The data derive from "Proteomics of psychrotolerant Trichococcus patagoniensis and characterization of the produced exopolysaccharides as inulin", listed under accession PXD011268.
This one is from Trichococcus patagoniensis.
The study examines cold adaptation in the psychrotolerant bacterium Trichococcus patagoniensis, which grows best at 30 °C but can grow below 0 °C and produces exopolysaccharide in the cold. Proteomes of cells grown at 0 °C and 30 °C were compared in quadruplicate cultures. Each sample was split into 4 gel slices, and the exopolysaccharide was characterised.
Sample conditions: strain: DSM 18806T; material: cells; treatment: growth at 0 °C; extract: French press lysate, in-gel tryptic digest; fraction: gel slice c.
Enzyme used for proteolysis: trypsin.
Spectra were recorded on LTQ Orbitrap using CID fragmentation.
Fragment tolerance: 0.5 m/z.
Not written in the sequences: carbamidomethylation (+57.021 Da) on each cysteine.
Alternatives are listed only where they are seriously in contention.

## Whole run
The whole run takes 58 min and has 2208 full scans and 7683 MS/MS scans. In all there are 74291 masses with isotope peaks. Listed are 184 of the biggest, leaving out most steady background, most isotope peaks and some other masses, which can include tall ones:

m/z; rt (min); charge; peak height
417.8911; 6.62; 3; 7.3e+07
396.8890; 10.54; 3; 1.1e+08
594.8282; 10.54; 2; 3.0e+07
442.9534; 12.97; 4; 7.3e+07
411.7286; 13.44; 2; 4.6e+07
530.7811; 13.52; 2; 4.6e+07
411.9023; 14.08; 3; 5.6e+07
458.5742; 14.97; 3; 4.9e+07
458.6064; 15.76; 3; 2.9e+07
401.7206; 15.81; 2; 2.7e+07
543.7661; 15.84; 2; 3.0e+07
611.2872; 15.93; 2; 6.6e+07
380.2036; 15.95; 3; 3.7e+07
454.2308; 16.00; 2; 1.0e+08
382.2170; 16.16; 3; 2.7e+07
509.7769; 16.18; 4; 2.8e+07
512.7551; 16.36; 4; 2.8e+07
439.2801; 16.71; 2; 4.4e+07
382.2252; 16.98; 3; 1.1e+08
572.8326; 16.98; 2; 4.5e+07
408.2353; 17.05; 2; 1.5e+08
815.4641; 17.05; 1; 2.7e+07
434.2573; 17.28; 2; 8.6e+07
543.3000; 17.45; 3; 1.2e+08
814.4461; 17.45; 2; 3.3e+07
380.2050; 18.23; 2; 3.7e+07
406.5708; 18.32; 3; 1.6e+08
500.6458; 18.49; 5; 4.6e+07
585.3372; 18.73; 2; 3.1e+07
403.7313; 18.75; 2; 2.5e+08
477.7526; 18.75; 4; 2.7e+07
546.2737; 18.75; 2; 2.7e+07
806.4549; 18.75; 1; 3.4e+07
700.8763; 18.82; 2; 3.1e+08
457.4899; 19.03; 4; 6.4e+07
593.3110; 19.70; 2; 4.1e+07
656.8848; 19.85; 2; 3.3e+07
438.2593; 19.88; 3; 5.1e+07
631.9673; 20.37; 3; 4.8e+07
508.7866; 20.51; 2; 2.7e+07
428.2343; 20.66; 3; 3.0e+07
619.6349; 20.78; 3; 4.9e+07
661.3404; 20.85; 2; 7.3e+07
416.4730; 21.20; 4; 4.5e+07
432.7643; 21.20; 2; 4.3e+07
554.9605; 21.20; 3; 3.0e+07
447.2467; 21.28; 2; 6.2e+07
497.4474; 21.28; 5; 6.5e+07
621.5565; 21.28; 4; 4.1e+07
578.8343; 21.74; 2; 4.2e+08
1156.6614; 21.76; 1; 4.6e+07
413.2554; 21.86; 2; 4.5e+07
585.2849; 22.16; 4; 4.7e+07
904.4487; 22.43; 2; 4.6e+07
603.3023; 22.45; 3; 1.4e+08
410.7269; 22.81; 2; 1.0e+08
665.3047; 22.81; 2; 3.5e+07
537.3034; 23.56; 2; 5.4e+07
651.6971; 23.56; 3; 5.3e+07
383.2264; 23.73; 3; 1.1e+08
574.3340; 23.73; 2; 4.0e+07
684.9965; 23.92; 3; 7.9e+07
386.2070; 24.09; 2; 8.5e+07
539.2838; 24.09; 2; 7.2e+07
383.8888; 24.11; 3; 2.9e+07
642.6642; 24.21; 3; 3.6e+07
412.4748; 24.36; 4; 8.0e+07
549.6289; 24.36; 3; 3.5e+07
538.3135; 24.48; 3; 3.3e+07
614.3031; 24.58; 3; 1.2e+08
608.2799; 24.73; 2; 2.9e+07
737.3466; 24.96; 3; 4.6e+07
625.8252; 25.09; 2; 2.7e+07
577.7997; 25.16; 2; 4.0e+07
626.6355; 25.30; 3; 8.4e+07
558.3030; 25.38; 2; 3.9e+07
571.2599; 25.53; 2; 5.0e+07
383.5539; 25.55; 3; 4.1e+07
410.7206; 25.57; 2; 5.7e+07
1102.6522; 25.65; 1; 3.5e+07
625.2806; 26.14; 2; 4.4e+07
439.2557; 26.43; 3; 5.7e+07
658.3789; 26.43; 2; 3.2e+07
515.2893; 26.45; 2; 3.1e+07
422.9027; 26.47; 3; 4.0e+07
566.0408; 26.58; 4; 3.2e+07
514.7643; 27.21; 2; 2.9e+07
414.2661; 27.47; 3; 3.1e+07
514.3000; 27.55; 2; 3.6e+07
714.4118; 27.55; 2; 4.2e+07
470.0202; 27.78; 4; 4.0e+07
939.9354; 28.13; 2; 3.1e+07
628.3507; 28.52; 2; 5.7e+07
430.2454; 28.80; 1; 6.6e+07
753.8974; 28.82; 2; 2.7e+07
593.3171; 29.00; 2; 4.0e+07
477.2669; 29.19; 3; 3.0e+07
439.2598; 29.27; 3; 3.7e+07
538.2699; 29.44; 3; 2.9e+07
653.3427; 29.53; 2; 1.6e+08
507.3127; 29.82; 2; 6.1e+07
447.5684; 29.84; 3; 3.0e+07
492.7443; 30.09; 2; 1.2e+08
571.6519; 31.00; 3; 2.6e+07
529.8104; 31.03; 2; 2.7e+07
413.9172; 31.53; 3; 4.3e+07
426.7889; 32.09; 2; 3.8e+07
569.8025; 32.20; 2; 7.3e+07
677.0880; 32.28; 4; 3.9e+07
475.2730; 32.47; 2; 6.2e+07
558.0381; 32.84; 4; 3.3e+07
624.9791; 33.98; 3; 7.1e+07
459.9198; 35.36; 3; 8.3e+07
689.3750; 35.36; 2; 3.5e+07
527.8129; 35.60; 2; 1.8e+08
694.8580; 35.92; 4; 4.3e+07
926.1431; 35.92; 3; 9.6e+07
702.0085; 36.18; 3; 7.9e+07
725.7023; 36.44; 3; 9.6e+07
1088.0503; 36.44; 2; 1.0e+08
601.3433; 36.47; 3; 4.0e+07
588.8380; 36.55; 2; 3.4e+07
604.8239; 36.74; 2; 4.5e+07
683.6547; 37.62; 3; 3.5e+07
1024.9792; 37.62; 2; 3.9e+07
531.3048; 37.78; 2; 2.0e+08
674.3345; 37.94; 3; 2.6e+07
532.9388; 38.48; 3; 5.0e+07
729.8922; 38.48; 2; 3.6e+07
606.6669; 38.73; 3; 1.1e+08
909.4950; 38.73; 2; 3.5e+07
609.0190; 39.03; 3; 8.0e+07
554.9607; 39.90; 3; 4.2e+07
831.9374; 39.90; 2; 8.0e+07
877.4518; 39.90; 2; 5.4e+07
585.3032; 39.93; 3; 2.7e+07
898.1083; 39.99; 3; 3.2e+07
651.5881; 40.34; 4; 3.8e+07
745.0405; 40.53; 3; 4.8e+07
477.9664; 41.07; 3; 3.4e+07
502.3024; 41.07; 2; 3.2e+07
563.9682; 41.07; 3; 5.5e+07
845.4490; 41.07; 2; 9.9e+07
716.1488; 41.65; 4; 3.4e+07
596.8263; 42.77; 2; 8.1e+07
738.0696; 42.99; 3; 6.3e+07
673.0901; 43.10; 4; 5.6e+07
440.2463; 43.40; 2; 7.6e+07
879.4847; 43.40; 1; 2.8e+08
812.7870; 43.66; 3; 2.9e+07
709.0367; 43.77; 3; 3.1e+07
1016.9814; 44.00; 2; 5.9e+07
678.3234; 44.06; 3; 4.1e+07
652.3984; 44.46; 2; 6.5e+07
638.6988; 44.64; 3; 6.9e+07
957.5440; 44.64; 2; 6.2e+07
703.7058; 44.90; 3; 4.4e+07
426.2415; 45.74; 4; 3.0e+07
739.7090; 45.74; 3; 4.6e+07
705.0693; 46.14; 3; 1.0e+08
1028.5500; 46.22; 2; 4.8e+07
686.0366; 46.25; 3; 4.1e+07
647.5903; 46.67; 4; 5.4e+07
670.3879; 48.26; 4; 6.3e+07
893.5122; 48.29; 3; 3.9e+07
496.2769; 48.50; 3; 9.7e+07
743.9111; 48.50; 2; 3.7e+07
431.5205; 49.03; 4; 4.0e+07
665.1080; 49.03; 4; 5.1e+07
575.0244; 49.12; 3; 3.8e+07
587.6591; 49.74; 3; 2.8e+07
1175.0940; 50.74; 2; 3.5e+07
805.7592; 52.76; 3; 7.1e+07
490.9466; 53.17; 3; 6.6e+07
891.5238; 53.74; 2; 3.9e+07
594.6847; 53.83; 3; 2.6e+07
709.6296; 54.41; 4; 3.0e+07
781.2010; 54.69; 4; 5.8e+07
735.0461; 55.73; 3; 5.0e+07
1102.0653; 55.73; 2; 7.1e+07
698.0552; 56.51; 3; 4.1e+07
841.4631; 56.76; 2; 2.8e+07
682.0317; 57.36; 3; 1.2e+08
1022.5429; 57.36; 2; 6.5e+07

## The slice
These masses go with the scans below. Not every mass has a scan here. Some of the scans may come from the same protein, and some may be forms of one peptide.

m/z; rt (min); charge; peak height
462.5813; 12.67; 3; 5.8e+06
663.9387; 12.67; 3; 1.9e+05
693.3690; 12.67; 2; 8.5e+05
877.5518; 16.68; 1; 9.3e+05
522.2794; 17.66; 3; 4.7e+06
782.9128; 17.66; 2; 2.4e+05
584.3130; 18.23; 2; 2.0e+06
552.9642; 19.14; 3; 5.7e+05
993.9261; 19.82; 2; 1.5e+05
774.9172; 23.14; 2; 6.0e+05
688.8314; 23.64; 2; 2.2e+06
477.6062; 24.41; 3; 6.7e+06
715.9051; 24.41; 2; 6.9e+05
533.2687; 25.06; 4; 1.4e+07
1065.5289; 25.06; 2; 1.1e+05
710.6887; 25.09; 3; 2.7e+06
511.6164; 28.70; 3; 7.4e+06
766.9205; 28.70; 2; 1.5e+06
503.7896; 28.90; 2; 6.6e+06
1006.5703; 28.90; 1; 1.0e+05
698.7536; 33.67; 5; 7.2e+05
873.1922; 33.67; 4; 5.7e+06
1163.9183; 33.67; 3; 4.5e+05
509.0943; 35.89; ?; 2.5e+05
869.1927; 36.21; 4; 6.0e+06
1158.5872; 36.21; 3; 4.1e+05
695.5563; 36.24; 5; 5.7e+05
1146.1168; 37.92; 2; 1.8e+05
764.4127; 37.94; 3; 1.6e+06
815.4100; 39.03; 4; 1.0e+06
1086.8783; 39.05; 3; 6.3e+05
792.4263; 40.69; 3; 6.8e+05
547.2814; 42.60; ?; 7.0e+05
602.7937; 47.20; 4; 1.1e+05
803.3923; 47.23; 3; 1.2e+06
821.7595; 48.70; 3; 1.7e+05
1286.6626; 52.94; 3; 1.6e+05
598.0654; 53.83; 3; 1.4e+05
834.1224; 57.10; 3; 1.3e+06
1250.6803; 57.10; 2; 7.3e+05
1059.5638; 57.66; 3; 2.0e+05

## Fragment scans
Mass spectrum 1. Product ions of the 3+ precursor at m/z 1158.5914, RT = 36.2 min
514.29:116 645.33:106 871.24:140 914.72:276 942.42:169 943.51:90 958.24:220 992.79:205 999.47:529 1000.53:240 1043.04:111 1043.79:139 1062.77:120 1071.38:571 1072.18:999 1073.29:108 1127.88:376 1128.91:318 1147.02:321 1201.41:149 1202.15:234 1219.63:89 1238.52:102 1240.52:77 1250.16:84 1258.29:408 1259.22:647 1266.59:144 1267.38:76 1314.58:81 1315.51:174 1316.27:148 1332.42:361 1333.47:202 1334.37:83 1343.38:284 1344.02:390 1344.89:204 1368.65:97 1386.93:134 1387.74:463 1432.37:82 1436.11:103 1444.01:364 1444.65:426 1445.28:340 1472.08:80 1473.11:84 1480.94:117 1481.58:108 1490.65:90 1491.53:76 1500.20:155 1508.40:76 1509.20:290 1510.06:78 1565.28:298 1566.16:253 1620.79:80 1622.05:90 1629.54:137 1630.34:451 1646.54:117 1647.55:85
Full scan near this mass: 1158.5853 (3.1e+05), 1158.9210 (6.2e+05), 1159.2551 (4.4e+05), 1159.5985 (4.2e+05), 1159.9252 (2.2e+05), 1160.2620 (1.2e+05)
Peaks accounted for:
514.29: y5
645.33: y6
942.42: y9
999.47: y10
1240.52: y12
1368.65: y14
914.72: y19++
992.79: y21++
1043.04: y22++
1071.38: y23++
1127.88: y24++
1258.29: y26++
1344.02: y28++
1386.93: y29++
1444.65: y30++
1508.40: y31++
1565.28: y32++
1043.79: y32+++
958.24: b9
1072.18: b10
1332.42: b12
1490.65: b14
1646.54: b16
1238.52: b25++
1266.59: b26++
1480.94: b30++
1620.79: y33-H2O++
1201.41: y25++ or b11-H2O
1629.54: y33++ or b16-NH3
943.51: y9 isotope
1000.53: y10 isotope
1073.29: b10 isotope
1333.47: b12 isotope
1491.53: b14 isotope
1647.55: b16 isotope
Likeliest peptide: SKELENSGINFIGTGVSGGEEGALKGPSIMPGGQR 99%

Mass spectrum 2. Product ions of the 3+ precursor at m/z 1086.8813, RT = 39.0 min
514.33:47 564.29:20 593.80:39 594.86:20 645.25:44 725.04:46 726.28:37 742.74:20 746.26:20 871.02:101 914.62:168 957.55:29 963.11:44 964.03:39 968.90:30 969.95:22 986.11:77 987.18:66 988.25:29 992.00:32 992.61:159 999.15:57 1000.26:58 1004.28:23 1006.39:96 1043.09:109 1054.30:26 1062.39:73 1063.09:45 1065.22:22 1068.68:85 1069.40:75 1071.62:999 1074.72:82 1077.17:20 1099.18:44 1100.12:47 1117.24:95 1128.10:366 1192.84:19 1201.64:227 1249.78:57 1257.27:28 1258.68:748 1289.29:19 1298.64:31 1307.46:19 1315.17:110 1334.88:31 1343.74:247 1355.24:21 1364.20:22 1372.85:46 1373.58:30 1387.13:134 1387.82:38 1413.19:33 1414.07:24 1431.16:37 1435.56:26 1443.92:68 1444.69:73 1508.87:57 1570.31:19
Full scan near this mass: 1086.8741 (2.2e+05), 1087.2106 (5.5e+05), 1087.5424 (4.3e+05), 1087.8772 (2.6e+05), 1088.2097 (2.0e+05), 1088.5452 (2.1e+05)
Compared with scan 1, this peptide measures about 215.13 Da lighter. Recurring here: scan 1's y19++, y21++, y22++, y23++, y24++, y26++, y28++ and y29++. Moved by the same mass: scan 1's b12 to 1117.24 (b10 here).
Peaks accounted for:
645.25: y6
999.15: y10
871.02: y18++
914.62: y19++
992.61: y21++
1043.09: y22++
1071.62: y23++
1128.10: y24++
1201.64: y25++
1258.68: y26++
1315.17: y27++
1343.74: y28++
1387.13: y29++
1443.92: y30++
1006.39: y31+++
1004.28: b9
1117.24: b10
1372.85: b28++
725.04: b7-H2O
Likeliest peptide: ELENSGINFIGTGVSGGEEGALKGPSIMPGGQR 99%

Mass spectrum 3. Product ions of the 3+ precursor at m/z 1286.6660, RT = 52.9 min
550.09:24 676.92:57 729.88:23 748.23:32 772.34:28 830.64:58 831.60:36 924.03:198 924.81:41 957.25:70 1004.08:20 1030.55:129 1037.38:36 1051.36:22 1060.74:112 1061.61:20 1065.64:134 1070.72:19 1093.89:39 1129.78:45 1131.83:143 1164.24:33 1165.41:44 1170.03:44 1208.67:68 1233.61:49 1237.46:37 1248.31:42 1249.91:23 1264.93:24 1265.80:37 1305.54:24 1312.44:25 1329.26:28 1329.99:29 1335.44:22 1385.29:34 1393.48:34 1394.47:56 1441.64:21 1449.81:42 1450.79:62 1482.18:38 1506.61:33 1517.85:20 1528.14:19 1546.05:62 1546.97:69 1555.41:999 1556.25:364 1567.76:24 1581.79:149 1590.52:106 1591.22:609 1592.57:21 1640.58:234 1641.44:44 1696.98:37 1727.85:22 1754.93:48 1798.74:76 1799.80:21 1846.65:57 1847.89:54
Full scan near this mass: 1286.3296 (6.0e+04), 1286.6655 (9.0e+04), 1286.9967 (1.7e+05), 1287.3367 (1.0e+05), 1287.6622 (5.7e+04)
Peaks accounted for:
957.25: y10
1846.65: y18
924.03: y18++
1065.64: y21++
1264.93: y25++
1393.48: y27++
1506.61: y29++
1555.41: y30++
1590.52: y31++
1060.74: y31+++
1640.58: y32++
1131.83: y33+++
748.23: b7
1798.74: b17
1312.44: b25++
1546.05: y30-H2O++
1581.79: y31-H2O++
1799.80: b17 isotope
Likeliest peptide: DAYDLVAPILEQISAKAPDGEPCVAYIGKGGAGHFVK isolated at M+1 98%

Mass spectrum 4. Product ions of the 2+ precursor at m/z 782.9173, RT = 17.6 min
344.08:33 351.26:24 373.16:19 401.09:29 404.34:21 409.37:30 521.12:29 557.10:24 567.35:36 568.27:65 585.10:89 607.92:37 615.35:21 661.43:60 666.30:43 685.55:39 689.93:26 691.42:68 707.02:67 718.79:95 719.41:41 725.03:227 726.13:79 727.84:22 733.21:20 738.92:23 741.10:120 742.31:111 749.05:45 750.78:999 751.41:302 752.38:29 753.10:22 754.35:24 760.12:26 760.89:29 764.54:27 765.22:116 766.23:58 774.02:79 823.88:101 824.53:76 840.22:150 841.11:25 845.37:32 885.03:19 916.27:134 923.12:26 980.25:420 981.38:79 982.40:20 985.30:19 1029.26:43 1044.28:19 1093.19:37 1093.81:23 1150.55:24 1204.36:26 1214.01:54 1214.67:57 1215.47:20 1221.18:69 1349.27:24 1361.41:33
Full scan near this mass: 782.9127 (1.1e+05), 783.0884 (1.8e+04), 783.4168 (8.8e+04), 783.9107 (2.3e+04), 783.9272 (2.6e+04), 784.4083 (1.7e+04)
Peaks accounted for:
521.12: y5
725.03: y7
923.12: y9
980.25: y10
344.08: b3
585.10: b5
741.10: b7
840.22: b8
1044.28: b10
1361.41: b13
1204.36: y12-NH3
568.27: b5-NH3
557.10: a5
726.13: y7 isotope
841.11: b8 isotope
981.38: y10 isotope
Likeliest peptide: SKQQIGVVGM(ox)AVM(ox)GK 99%

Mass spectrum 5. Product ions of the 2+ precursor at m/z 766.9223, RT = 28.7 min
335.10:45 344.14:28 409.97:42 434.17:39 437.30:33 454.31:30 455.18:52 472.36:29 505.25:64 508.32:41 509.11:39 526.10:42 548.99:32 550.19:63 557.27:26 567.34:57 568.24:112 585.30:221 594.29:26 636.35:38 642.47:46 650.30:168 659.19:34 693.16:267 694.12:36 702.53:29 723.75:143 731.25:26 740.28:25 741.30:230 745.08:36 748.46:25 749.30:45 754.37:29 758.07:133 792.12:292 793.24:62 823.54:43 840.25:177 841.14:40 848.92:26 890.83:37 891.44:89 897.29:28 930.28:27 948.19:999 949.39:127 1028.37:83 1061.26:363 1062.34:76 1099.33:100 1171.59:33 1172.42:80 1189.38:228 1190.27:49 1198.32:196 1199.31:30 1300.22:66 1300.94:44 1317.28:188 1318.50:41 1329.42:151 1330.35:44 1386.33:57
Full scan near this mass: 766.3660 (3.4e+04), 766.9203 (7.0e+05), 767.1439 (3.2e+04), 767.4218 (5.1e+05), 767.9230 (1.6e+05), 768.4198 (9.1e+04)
Relative to scan 4, the neutral mass is about 31.99 Da lighter. The peaks in common include that scan's b3, b5, b7 and b8. Shifted by that mass: scan 4's b13 to 1329.42, y7 to 693.16, y9 to 891.44, y10 to 948.19.
Peaks accounted for:
335.10: y3
434.17: y4
693.16: y7
792.12: y8
891.44: y9
948.19: y10
1061.26: y11
1189.38: y12
1317.28: y13
659.19: y13++
723.75: y14++
344.14: b3
585.30: b5
741.30: b7
840.25: b8
897.29: b9
1028.37: b10
1099.33: b11
1198.32: b12
1329.42: b13
1386.33: b14
930.28: y10-H2O
1172.42: y12-NH3
568.24: b5-NH3
694.12: y7 isotope
793.24: y8 isotope
841.14: b8 isotope
1062.34: y11 isotope
1190.27: y12 isotope
1199.31: b12 isotope
1330.35: b13 isotope
Likeliest peptide: SKQQIGVVGMAVMGK 99%

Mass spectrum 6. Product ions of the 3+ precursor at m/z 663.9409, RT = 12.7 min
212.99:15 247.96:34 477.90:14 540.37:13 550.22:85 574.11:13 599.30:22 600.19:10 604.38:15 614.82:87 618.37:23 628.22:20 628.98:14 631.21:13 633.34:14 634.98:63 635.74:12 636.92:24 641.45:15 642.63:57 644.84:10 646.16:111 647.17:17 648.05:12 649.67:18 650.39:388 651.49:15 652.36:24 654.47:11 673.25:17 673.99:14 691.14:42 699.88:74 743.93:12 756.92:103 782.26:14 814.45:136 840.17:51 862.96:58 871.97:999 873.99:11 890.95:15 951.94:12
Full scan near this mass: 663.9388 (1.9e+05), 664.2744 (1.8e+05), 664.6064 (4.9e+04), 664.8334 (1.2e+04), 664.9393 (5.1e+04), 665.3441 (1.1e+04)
Peaks accounted for:
550.22: y8++
614.82: y9++
650.39: y10++
699.88: y11++
756.92: y12++
814.45: y13++
871.97: y14++
634.98: y15+++
247.96: b2
691.14: b6
862.96: y14-H2O++
Likeliest peptide: SCDDNVAEM(ox)RESYNQR 99%

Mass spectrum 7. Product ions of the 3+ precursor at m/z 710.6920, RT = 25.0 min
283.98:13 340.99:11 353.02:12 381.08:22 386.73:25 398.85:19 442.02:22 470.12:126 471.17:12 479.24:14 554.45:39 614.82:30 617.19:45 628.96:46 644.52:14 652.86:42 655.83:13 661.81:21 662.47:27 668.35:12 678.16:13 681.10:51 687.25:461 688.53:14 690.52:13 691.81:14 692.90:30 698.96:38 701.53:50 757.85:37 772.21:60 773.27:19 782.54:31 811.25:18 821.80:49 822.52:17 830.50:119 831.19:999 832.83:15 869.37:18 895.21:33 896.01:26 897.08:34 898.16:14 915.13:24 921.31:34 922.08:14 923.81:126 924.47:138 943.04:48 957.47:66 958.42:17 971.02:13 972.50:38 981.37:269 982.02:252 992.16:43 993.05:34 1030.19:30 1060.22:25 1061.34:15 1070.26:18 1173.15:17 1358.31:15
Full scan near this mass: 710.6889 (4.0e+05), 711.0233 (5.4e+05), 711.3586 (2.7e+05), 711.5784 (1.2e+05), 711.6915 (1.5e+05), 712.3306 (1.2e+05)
Peaks accounted for:
386.73: y8++
957.47: y10
617.19: y12++
652.86: y13++
782.54: y15++
831.19: y16++
554.45: y16+++
895.21: y17++
923.81: y18++
981.37: y19++
1030.19: y20++
687.25: y20+++
470.12: b5
897.08: b9
1060.22: b10
943.04: b19++
972.50: y19-H2O++
471.17: b5 isotope
898.16: b9 isotope
958.42: y10 isotope
1061.34: b10 isotope
Likeliest peptide: APDGEPCVAYIGKGGAGHFVK 99%

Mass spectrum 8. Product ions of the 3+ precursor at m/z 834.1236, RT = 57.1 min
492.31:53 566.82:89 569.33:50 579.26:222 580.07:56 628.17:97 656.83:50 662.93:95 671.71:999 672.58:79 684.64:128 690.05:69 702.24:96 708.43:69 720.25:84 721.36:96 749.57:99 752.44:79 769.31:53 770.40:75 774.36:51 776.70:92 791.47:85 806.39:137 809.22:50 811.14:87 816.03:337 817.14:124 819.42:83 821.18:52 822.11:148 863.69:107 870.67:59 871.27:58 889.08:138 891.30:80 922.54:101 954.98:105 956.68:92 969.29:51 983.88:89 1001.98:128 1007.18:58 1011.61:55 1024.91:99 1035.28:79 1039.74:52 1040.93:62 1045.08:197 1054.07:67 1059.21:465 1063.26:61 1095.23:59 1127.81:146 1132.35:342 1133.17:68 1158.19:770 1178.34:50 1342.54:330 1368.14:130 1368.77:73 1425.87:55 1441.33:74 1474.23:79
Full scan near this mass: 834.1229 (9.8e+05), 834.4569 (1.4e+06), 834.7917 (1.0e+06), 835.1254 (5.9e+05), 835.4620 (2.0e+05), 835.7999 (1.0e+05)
Peaks accounted for:
579.26: y5
809.22: y7
1035.28: y9
1132.35: y10
566.82: y10++
1342.54: y12
671.71: y12++
721.36: y13++
749.57: y14++
806.39: y15++
863.69: y16++
1063.26: y20++
889.08: b8
1059.21: b10
1158.19: b11
628.17: b12++
684.64: b13++
1127.81: b21++
690.05: y6-H2O
871.27: b8-H2O
580.07: y5 isotope
1133.17: y10 isotope
Likeliest peptide: WTSQSALDLGVPLPLITESVFAR 99%

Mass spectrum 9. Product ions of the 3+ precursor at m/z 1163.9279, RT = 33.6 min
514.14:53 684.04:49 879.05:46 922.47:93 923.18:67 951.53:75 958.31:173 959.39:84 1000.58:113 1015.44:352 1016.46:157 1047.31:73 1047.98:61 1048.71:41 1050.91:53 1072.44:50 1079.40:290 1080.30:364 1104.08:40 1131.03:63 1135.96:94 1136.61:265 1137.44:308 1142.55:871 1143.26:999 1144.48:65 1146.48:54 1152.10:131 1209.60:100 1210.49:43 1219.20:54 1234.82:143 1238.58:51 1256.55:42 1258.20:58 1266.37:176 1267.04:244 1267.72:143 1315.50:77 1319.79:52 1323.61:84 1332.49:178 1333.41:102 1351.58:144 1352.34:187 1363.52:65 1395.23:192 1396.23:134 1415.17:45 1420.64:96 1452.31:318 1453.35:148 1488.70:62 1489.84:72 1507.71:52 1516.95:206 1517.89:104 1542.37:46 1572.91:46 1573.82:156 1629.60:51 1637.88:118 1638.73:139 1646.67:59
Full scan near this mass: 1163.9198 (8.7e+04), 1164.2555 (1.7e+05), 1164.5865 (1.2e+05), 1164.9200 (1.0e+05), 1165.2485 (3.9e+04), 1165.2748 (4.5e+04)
Relative to scan 1, the neutral mass is about 16.01 Da heavier. The peaks in common include scan 1's b10, b12, b16 and y5. Shifted by that mass, divided by the ion's charge: that scan's b30++ to 1488.70, y10 to 1015.44, y12 to 1256.55, y19++ to 922.47, y21++ to 1000.58.
Peaks accounted for:
514.14: y5
1015.44: y10
1143.26: y11
1256.55: y12
879.05: y18++
922.47: y19++
1000.58: y21++
1050.91: y22++
1079.40: y23++
1135.96: y24++
1209.60: y25++
1323.61: y27++
1351.58: y28++
1395.23: y29++
1452.31: y30++
1516.95: y31++
1637.88: y33++
1072.44: b10
1332.49: b12
1646.67: b16
1415.17: b29++
1488.70: b30++
1507.71: y31-H2O++
958.31: y9 or b9
1266.37: y26++ or b26++
1016.46: y10 isotope
1333.41: b12 isotope
Likeliest peptide: SKELENSGINFIGTGVSGGEEGALKGPSIM(ox)PGGQR 99%

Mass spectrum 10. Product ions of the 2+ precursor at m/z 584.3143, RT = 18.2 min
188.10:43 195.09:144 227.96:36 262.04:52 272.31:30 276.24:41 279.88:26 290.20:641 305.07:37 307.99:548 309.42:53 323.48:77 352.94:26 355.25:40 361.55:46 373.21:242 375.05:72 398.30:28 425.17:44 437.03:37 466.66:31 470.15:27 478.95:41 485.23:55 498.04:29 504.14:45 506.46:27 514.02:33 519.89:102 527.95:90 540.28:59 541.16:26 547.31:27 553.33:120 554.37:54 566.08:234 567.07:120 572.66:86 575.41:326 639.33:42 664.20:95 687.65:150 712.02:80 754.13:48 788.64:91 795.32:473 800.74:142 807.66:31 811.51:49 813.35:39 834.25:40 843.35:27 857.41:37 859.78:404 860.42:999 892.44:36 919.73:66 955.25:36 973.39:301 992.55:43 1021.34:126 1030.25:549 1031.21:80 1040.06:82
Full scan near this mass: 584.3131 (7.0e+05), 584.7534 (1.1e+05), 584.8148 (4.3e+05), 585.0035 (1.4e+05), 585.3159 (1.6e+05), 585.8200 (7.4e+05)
Peaks accounted for:
276.24: y2
373.21: y3
664.20: y5
860.42: y7
973.39: y8
1030.25: y9
195.09: b2
307.99: b3
504.14: b5
795.32: b7
892.44: b8
1021.34: b9
843.35: y7-NH3
290.20: b3-H2O
575.41: precursor-H2O++
1031.21: y9 isotope
Likeliest peptide: HGLPVYQPEK 99%

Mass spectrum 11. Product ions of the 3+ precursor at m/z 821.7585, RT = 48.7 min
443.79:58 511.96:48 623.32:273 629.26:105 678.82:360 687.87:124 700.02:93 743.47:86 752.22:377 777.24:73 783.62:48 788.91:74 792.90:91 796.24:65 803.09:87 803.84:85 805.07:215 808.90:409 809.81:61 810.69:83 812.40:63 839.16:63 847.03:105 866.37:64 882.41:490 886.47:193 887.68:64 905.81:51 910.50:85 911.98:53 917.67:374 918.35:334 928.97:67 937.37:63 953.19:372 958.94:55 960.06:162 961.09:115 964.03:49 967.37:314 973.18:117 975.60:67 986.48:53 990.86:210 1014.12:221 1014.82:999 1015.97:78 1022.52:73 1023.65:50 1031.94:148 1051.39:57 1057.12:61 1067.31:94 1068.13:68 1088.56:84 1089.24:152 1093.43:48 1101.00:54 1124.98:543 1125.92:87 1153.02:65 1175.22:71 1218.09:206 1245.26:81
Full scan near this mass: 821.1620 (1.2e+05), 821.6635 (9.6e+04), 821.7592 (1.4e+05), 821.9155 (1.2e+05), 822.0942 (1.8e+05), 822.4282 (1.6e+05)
Peaks accounted for:
886.47: y8
1245.26: y11
623.32: y11++
687.87: y12++
752.22: y13++
808.90: y14++
882.41: y15++
917.67: y16++
967.37: y17++
1031.94: y18++
1067.31: y19++
1124.98: y20++
629.26: b6
700.02: b7
847.03: b8
960.06: b9
1089.24: b10
511.96: b5-H2O
1088.56: b20-H2O++
961.09: b9 isotope
Likeliest peptide: LTDAEVAFLEEPYVPHLIVGHN 99%

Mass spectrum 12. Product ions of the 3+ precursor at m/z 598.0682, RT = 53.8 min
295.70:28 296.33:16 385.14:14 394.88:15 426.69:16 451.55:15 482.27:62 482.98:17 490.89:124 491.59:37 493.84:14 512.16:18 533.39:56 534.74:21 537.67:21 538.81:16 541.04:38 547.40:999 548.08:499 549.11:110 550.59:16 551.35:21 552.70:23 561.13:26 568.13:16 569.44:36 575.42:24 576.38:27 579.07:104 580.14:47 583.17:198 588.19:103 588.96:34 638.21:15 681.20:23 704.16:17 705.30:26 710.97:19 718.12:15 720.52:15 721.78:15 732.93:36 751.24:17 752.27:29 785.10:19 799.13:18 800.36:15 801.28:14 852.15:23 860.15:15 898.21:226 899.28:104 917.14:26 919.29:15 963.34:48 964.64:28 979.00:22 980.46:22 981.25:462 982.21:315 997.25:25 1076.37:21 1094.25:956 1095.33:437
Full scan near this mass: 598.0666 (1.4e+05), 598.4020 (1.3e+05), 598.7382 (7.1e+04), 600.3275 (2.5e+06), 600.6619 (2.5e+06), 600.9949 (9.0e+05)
Peaks accounted for: nothing assigned
Likeliest peptide: no peptide assigned

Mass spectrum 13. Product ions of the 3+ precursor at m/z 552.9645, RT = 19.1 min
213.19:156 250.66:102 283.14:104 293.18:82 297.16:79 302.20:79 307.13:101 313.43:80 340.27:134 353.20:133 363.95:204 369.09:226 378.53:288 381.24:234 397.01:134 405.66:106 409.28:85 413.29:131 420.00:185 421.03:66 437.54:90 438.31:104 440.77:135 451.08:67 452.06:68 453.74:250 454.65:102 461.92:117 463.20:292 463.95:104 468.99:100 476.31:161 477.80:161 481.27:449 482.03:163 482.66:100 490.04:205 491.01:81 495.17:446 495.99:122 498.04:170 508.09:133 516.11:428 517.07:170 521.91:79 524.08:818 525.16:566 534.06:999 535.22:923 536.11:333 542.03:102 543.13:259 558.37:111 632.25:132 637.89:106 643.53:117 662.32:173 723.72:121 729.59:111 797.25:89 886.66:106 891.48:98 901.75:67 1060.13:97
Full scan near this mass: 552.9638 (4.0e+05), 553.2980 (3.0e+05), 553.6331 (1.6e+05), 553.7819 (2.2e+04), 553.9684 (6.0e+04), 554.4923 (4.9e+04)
Peaks accounted for: nothing assigned
Likeliest peptide: unidentified

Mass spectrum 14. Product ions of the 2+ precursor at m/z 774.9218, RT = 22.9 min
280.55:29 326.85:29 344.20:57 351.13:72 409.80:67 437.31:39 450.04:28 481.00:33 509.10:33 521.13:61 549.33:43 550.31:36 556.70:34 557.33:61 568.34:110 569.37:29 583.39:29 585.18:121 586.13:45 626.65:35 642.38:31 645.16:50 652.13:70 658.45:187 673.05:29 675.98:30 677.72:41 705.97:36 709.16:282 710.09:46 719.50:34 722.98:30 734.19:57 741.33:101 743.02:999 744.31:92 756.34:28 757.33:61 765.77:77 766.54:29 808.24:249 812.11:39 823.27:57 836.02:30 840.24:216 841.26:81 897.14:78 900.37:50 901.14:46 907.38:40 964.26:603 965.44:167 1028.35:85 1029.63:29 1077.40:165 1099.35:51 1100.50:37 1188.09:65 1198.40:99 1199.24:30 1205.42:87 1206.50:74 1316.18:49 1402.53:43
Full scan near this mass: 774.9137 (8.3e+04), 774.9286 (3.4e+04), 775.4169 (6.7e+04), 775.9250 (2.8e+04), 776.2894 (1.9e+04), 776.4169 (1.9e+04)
Compared with scan 4, this peptide measures about 15.99 Da lighter. Shared peaks include scan 4's b5, b7, b8 and y5. Moved by the same mass: that scan's b10 to 1028.35, y7 to 709.16, y9 to 907.38, y10 to 964.26.
Peaks accounted for:
351.13: y3
450.04: y4
521.13: y5
652.13: y6
709.16: y7
808.24: y8
907.38: y9
964.26: y10
1077.40: y11
1205.42: y12
585.18: b5
741.33: b7
840.24: b8
1028.35: b10
1099.35: b11
1198.40: b12
1402.53: b14
823.27: b8-NH3
765.77: precursor-H2O++
586.13: b5 isotope
710.09: y7 isotope
841.26: b8 isotope
965.44: y10 isotope
1100.50: b11 isotope
1199.24: b12 isotope
1206.50: y12 isotope
Likeliest peptide: SKQQIGVVGMAVM(ox)GK 99%

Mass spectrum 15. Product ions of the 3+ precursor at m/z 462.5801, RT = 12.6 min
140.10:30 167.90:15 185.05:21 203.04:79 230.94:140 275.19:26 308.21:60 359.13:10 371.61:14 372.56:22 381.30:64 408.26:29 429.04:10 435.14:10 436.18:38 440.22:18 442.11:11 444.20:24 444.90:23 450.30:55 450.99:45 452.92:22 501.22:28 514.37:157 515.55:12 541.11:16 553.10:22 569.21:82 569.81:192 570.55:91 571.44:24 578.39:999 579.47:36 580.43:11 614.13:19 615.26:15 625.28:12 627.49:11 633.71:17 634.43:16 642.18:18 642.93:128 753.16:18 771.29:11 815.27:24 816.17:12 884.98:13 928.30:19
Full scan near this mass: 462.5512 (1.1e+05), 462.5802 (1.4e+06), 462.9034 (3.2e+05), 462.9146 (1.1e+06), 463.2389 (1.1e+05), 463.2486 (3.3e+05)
Peaks accounted for:
275.19: y2
501.22: y4
308.21: y5++
372.56: y6++
815.27: y7
408.26: y7++
514.37: y9++
578.39: y10++
642.93: y11++
230.94: b2
569.21: y10-H2O++
553.10: b5-H2O
203.04: a2
816.17: y7 isotope
Likeliest peptide: TEQVIAENPEKK 99%

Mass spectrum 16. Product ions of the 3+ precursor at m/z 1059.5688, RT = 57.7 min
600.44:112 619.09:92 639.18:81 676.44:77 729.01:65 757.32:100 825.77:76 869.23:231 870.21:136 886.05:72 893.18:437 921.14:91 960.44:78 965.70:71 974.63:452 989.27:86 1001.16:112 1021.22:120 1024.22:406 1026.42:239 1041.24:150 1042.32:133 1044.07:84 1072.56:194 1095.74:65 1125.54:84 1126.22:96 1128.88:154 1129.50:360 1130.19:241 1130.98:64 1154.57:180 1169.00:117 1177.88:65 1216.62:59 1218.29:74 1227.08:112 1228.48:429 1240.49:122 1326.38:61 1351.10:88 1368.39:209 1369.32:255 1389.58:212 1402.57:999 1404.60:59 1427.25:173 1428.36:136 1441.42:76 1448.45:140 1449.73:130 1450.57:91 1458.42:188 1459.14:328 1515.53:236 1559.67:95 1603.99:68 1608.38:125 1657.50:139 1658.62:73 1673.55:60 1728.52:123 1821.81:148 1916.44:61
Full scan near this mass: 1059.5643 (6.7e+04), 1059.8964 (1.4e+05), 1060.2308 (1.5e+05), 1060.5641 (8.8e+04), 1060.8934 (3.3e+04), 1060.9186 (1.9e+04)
Peaks accounted for:
600.44: y5
729.01: y6
1072.56: y9
1129.50: y10
1228.48: y11
1448.45: y13
1026.42: y19++
1154.57: y22++
1368.39: y26++
869.23: b8
1126.22: b11
1657.50: b16
1728.52: b17
893.18: b18++
974.63: b19++
1024.22: b20++
1402.57: b27++
1459.14: b28++
1515.53: b29++
965.70: b19-H2O++
1044.07: b21-H2O++
870.21: b8 isotope
1658.62: b16 isotope
Likeliest peptide: ILDVPFAIADATSLTEAGYVGEDVENILLK 90%

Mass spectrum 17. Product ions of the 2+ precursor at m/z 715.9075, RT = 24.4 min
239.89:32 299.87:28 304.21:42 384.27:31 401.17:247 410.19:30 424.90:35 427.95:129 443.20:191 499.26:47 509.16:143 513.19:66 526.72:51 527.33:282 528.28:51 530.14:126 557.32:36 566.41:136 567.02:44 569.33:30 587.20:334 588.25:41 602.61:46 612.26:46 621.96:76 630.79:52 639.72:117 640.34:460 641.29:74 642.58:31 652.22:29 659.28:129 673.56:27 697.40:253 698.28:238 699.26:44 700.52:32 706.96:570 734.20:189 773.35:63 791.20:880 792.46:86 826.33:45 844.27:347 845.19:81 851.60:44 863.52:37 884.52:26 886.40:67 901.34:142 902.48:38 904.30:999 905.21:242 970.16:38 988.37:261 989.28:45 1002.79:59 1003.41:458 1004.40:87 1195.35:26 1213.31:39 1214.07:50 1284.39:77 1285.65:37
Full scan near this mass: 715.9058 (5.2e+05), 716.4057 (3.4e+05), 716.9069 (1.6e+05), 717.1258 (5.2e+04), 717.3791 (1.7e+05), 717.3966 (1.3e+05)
Peaks accounted for:
443.20: y4
530.14: y5
587.20: y6
734.20: y7
791.20: y8
904.30: y9
1003.41: y10
566.41: y11++
630.79: y12++
659.28: y13++
299.87: b3
427.95: b4
527.33: b5
640.34: b6
697.40: b7
844.27: b8
901.34: b9
988.37: b10
513.19: y5-NH3
773.35: y8-H2O
886.40: y9-H2O
410.19: b4-H2O
509.16: b5-H2O
826.33: b8-H2O
499.26: a5
612.26: a6
706.96: precursor-H2O++
528.28: b5 isotope
588.25: y6 isotope
641.29: b6 isotope
845.19: b8 isotope
902.48: b9 isotope
905.21: y9 isotope
989.28: b10 isotope
1004.40: y10 isotope
Likeliest peptide: LGEKVIGFGSPQAK 99%

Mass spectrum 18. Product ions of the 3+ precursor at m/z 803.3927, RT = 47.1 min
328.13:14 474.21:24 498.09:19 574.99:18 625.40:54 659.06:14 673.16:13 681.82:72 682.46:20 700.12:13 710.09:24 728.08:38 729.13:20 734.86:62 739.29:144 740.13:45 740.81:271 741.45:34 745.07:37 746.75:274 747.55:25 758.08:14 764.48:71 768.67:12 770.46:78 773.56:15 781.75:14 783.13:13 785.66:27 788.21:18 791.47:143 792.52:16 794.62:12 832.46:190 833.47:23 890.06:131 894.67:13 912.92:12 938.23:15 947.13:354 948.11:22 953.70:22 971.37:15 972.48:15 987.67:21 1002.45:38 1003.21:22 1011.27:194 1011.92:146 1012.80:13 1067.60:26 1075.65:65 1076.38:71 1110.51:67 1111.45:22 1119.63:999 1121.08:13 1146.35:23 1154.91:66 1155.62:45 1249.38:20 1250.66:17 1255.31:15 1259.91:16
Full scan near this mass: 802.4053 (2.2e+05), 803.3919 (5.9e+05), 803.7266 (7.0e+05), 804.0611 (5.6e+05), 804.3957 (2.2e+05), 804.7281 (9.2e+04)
Peaks accounted for:
474.21: y3
625.40: y10++
681.82: y11++
739.29: y12++
832.46: y13++
890.06: y14++
947.13: y15++
1011.27: y16++
1119.63: y18++
746.75: y18+++
1154.91: y19++
1002.45: y16-H2O++
1110.51: y18-H2O++
740.81: y18-H2O+++
Likeliest peptide: VASEENDWDLNYGEIAKIWR 99%

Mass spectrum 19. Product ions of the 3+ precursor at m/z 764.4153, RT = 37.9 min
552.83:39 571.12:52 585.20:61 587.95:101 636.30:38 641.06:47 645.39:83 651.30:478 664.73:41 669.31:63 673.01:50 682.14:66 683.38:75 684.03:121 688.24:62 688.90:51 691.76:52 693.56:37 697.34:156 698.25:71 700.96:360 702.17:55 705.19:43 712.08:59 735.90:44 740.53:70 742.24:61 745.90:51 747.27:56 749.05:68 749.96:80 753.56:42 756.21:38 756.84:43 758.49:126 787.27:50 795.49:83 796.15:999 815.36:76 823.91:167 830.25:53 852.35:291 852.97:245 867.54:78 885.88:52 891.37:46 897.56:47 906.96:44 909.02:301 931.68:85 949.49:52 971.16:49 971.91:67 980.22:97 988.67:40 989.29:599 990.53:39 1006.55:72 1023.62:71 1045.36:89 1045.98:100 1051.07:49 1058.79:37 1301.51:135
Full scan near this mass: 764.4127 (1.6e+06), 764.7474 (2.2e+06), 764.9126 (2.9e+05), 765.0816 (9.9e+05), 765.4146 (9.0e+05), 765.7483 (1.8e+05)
Peaks accounted for:
645.39: y6
1006.55: y9
796.15: y16++
909.02: y18++
989.29: y19++
1045.98: y20++
697.34: y20+++
823.91: b16++
1023.62: b20++
980.22: y19-H2O++
683.38: b6-H2O
852.35: b17++ or y17++
Likeliest peptide: SNICLIGPTGSGKTFLGQTLAR 99%

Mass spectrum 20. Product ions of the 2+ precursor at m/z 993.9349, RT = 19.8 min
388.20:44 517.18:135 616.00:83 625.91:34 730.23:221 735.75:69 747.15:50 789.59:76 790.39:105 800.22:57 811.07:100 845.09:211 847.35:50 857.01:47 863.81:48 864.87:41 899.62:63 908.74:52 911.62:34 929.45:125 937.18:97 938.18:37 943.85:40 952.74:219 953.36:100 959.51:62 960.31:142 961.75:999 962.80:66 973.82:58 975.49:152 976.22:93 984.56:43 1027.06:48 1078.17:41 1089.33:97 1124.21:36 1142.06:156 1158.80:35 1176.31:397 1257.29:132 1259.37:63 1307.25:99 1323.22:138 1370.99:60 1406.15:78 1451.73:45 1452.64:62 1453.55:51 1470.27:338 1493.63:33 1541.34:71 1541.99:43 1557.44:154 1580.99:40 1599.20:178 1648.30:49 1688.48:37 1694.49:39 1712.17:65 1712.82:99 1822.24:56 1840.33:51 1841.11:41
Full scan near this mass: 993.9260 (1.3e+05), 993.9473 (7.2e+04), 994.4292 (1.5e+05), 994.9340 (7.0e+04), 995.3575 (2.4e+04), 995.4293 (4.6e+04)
Peaks accounted for:
388.20: y3
517.18: y4
616.00: y5
730.23: y6
845.09: y7
960.31: y8
1089.33: y9
1176.31: y10
1323.22: y11
1541.34: y13
1688.48: y14
908.74: y15++
937.18: y16++
811.07: b7
1027.06: b9
1142.06: b10
1257.29: b11
1470.27: b13
1599.20: b14
1840.33: b16
1124.21: b10-H2O
1694.49: b15-H2O
Likeliest peptide: IGQM(ox)SMM(ox)SEDDNVELQK 50%; else IGQM(ox)SM(ox)MSEDDNVELQK 30%; else IGQMSM(ox)M(ox)SEDDNVELQK 15%
Same sequence; the site is what is uncertain.

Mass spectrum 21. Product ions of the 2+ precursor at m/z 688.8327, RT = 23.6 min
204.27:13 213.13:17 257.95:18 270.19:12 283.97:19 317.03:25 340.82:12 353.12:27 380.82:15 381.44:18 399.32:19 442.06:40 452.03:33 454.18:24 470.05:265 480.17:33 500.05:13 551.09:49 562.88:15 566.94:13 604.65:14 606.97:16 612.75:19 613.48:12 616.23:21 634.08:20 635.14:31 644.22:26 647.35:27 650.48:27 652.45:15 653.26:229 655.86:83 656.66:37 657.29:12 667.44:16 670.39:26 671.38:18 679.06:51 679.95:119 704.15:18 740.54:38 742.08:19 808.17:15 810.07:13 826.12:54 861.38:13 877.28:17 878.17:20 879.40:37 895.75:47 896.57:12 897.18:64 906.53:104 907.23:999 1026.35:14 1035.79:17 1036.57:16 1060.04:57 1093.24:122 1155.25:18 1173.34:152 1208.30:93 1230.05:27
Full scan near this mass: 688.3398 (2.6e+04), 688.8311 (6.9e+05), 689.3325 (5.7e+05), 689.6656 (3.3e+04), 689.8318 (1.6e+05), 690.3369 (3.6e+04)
Against scan 7, this peptide measures about 753.40 Da lighter. Recurring here: scan 7's b5, b9 and b10. Moved by the same mass, divided by the ion's charge: scan 7's y16++ to 454.18 (y8++ here), y20++ to 653.26 (y12++ here).
Peaks accounted for:
317.03: y3
480.17: y4
551.09: y5
907.23: y8
454.18: y8++
1093.24: y10
1208.30: y11
653.26: y12++
470.05: b5
826.12: b8
897.18: b9
1060.04: b10
1173.34: b11
644.22: y12-H2O++
452.03: b5-H2O
442.06: a5
679.95: precursor-H2O++
Likeliest peptide: APDGEPCVAYIGK 99%

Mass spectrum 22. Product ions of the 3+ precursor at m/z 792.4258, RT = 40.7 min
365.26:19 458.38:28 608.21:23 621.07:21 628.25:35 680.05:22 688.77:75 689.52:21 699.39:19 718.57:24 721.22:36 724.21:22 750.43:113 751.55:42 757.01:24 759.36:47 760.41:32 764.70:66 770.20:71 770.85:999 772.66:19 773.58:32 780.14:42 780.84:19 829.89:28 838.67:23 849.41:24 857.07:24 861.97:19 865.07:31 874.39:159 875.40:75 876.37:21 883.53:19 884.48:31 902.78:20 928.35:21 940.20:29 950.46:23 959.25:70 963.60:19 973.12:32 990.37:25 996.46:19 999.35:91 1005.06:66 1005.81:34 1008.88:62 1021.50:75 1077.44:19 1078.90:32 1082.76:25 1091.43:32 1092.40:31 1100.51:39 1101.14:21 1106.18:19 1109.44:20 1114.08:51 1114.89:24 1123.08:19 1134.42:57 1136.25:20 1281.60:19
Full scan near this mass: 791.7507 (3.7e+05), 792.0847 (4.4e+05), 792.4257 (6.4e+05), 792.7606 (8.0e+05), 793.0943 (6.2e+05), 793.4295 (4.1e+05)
Peaks accounted for:
458.38: y4
928.35: b8
874.39: b16++
1101.14: b21++
999.35: y19++ or b9
Likeliest peptide: IHQFSIMAAPTTSQYAGIVALR 99%

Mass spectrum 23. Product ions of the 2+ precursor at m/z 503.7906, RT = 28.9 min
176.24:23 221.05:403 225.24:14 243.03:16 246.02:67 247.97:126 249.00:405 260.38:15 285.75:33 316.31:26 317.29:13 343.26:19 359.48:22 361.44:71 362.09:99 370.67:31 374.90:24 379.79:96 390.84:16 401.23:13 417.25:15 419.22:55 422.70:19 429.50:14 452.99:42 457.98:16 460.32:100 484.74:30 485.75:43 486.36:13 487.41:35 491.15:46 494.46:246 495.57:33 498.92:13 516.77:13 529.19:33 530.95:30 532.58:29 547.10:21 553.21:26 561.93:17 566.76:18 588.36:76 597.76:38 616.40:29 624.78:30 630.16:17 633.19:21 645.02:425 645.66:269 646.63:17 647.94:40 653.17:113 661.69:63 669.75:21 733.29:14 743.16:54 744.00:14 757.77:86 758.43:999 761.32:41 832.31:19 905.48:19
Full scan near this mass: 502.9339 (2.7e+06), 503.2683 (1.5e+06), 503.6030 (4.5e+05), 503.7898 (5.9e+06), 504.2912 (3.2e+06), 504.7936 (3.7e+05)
Peaks accounted for:
246.02: y2
460.32: y4
588.36: y5
645.02: y6
758.43: y7
379.79: y7++
249.00: b2
362.09: b3
419.22: b4
547.10: b5
761.32: b7
529.19: b5-H2O
221.05: a2
494.46: precursor-H2O++
Likeliest peptide: TFLGQTLAR 99%

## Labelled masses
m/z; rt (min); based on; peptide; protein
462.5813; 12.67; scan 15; TEQVIAENPEKK; 6-phosphogluconate dehydrogenase, decarboxylating (A0A2T5ILF1)
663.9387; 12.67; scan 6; SCDDNVAEM(ox)RESYNQR; Aminotransferase (A0A2T5IPG3)
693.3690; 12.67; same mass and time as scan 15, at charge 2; TEQVIAENPEKK; 6-phosphogluconate dehydrogenase, decarboxylating (A0A2T5ILF1)
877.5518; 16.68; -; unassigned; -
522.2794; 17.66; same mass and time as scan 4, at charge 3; SKQQIGVVGM(ox)AVM(ox)GK; 6-phosphogluconate dehydrogenase, decarboxylating (A0A2T5ILF1)
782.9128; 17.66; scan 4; SKQQIGVVGM(ox)AVM(ox)GK; 6-phosphogluconate dehydrogenase, decarboxylating (A0A2T5ILF1)
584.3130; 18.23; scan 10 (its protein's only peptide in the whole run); HGLPVYQPEK; fmt (rests on one peptide)
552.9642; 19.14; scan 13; unassigned; -
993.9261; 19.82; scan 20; IGQM(ox)SMM(ox)SEDDNVELQK (site uncertain); clpX
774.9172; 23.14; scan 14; SKQQIGVVGMAVM(ox)GK; 6-phosphogluconate dehydrogenase, decarboxylating (A0A2T5ILF1)
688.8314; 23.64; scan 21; APDGEPCVAYIGK; 6-phosphogluconate dehydrogenase, decarboxylating (A0A2T5ILF1)
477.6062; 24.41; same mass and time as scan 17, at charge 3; LGEKVIGFGSPQAK; clpX
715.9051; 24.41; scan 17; LGEKVIGFGSPQAK; clpX
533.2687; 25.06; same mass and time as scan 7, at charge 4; APDGEPCVAYIGKGGAGHFVK; 6-phosphogluconate dehydrogenase, decarboxylating (A0A2T5ILF1)
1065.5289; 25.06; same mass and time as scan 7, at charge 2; APDGEPCVAYIGKGGAGHFVK; 6-phosphogluconate dehydrogenase, decarboxylating (A0A2T5ILF1)
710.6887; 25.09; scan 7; APDGEPCVAYIGKGGAGHFVK; 6-phosphogluconate dehydrogenase, decarboxylating (A0A2T5ILF1)
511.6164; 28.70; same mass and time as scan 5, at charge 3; SKQQIGVVGMAVMGK; 6-phosphogluconate dehydrogenase, decarboxylating (A0A2T5ILF1)
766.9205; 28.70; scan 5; SKQQIGVVGMAVMGK; 6-phosphogluconate dehydrogenase, decarboxylating (A0A2T5ILF1)
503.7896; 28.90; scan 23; TFLGQTLAR; clpX
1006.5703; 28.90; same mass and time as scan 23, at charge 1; TFLGQTLAR; clpX
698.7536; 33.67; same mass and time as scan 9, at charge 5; SKELENSGINFIGTGVSGGEEGALKGPSIM(ox)PGGQR; 6-phosphogluconate dehydrogenase, decarboxylating (A0A2T5ILF1)
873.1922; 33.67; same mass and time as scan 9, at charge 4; SKELENSGINFIGTGVSGGEEGALKGPSIM(ox)PGGQR; 6-phosphogluconate dehydrogenase, decarboxylating (A0A2T5ILF1)
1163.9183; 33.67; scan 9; SKELENSGINFIGTGVSGGEEGALKGPSIM(ox)PGGQR; 6-phosphogluconate dehydrogenase, decarboxylating (A0A2T5ILF1)
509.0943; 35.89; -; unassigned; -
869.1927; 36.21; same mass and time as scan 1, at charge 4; SKELENSGINFIGTGVSGGEEGALKGPSIMPGGQR; 6-phosphogluconate dehydrogenase, decarboxylating (A0A2T5ILF1)
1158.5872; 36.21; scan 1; SKELENSGINFIGTGVSGGEEGALKGPSIMPGGQR; 6-phosphogluconate dehydrogenase, decarboxylating (A0A2T5ILF1)
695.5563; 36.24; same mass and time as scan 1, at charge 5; SKELENSGINFIGTGVSGGEEGALKGPSIMPGGQR; 6-phosphogluconate dehydrogenase, decarboxylating (A0A2T5ILF1)
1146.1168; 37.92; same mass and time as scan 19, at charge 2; SNICLIGPTGSGKTFLGQTLAR; clpX
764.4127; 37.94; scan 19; SNICLIGPTGSGKTFLGQTLAR; clpX
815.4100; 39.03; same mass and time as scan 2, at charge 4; ELENSGINFIGTGVSGGEEGALKGPSIMPGGQR; 6-phosphogluconate dehydrogenase, decarboxylating (A0A2T5ILF1)
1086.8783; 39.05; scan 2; ELENSGINFIGTGVSGGEEGALKGPSIMPGGQR; 6-phosphogluconate dehydrogenase, decarboxylating (A0A2T5ILF1)
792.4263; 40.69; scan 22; IHQFSIMAAPTTSQYAGIVALR; Aminotransferase (A0A2T5IPG3)
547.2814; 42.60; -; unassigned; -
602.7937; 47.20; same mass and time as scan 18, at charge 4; VASEENDWDLNYGEIAKIWR; 6-phosphogluconate dehydrogenase, decarboxylating (A0A2T5ILF1)
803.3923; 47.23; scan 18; VASEENDWDLNYGEIAKIWR; 6-phosphogluconate dehydrogenase, decarboxylating (A0A2T5ILF1)
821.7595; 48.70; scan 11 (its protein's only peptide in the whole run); LTDAEVAFLEEPYVPHLIVGHN; Aryl-alcohol dehydrogenase-like predicted oxidoreductase (A0A2T5IGK0) (rests on one peptide)
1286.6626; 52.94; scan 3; DAYDLVAPILEQISAKAPDGEPCVAYIGKGGAGHFVK isolated at M+1; 6-phosphogluconate dehydrogenase, decarboxylating (A0A2T5ILF1)
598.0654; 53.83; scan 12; unassigned; -
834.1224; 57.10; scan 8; WTSQSALDLGVPLPLITESVFAR; 6-phosphogluconate dehydrogenase, decarboxylating (A0A2T5ILF1)
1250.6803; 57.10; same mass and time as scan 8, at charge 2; WTSQSALDLGVPLPLITESVFAR; 6-phosphogluconate dehydrogenase, decarboxylating (A0A2T5ILF1)
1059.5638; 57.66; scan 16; ILDVPFAIADATSLTEAGYVGEDVENILLK; clpX

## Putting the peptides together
- Scans 1, 2, 3, 4, 5, 7, 8, 9, 14, 15, 18 and 21: 9 peptides of 6-phosphogluconate dehydrogenase, decarboxylating (C8U37_10721, A0A2T5ILF1). These scans cover residues 2-16, 39-50, 112-183, 266-288 and 345-364 of its 478 residues.
- Scans 6 and 22: 2 peptides of Aminotransferase (C8U37_103100, A0A2T5IPG3). These scans cover residues 259-296 of its 393 residues.
- Scans 16, 17, 19, 20 and 23: 5 peptides of ATP-dependent Clp protease ATP-binding subunit ClpX (clpX, A0A2T5ILN0). These scans cover residues 95-163 and 261-274 of its 415 residues.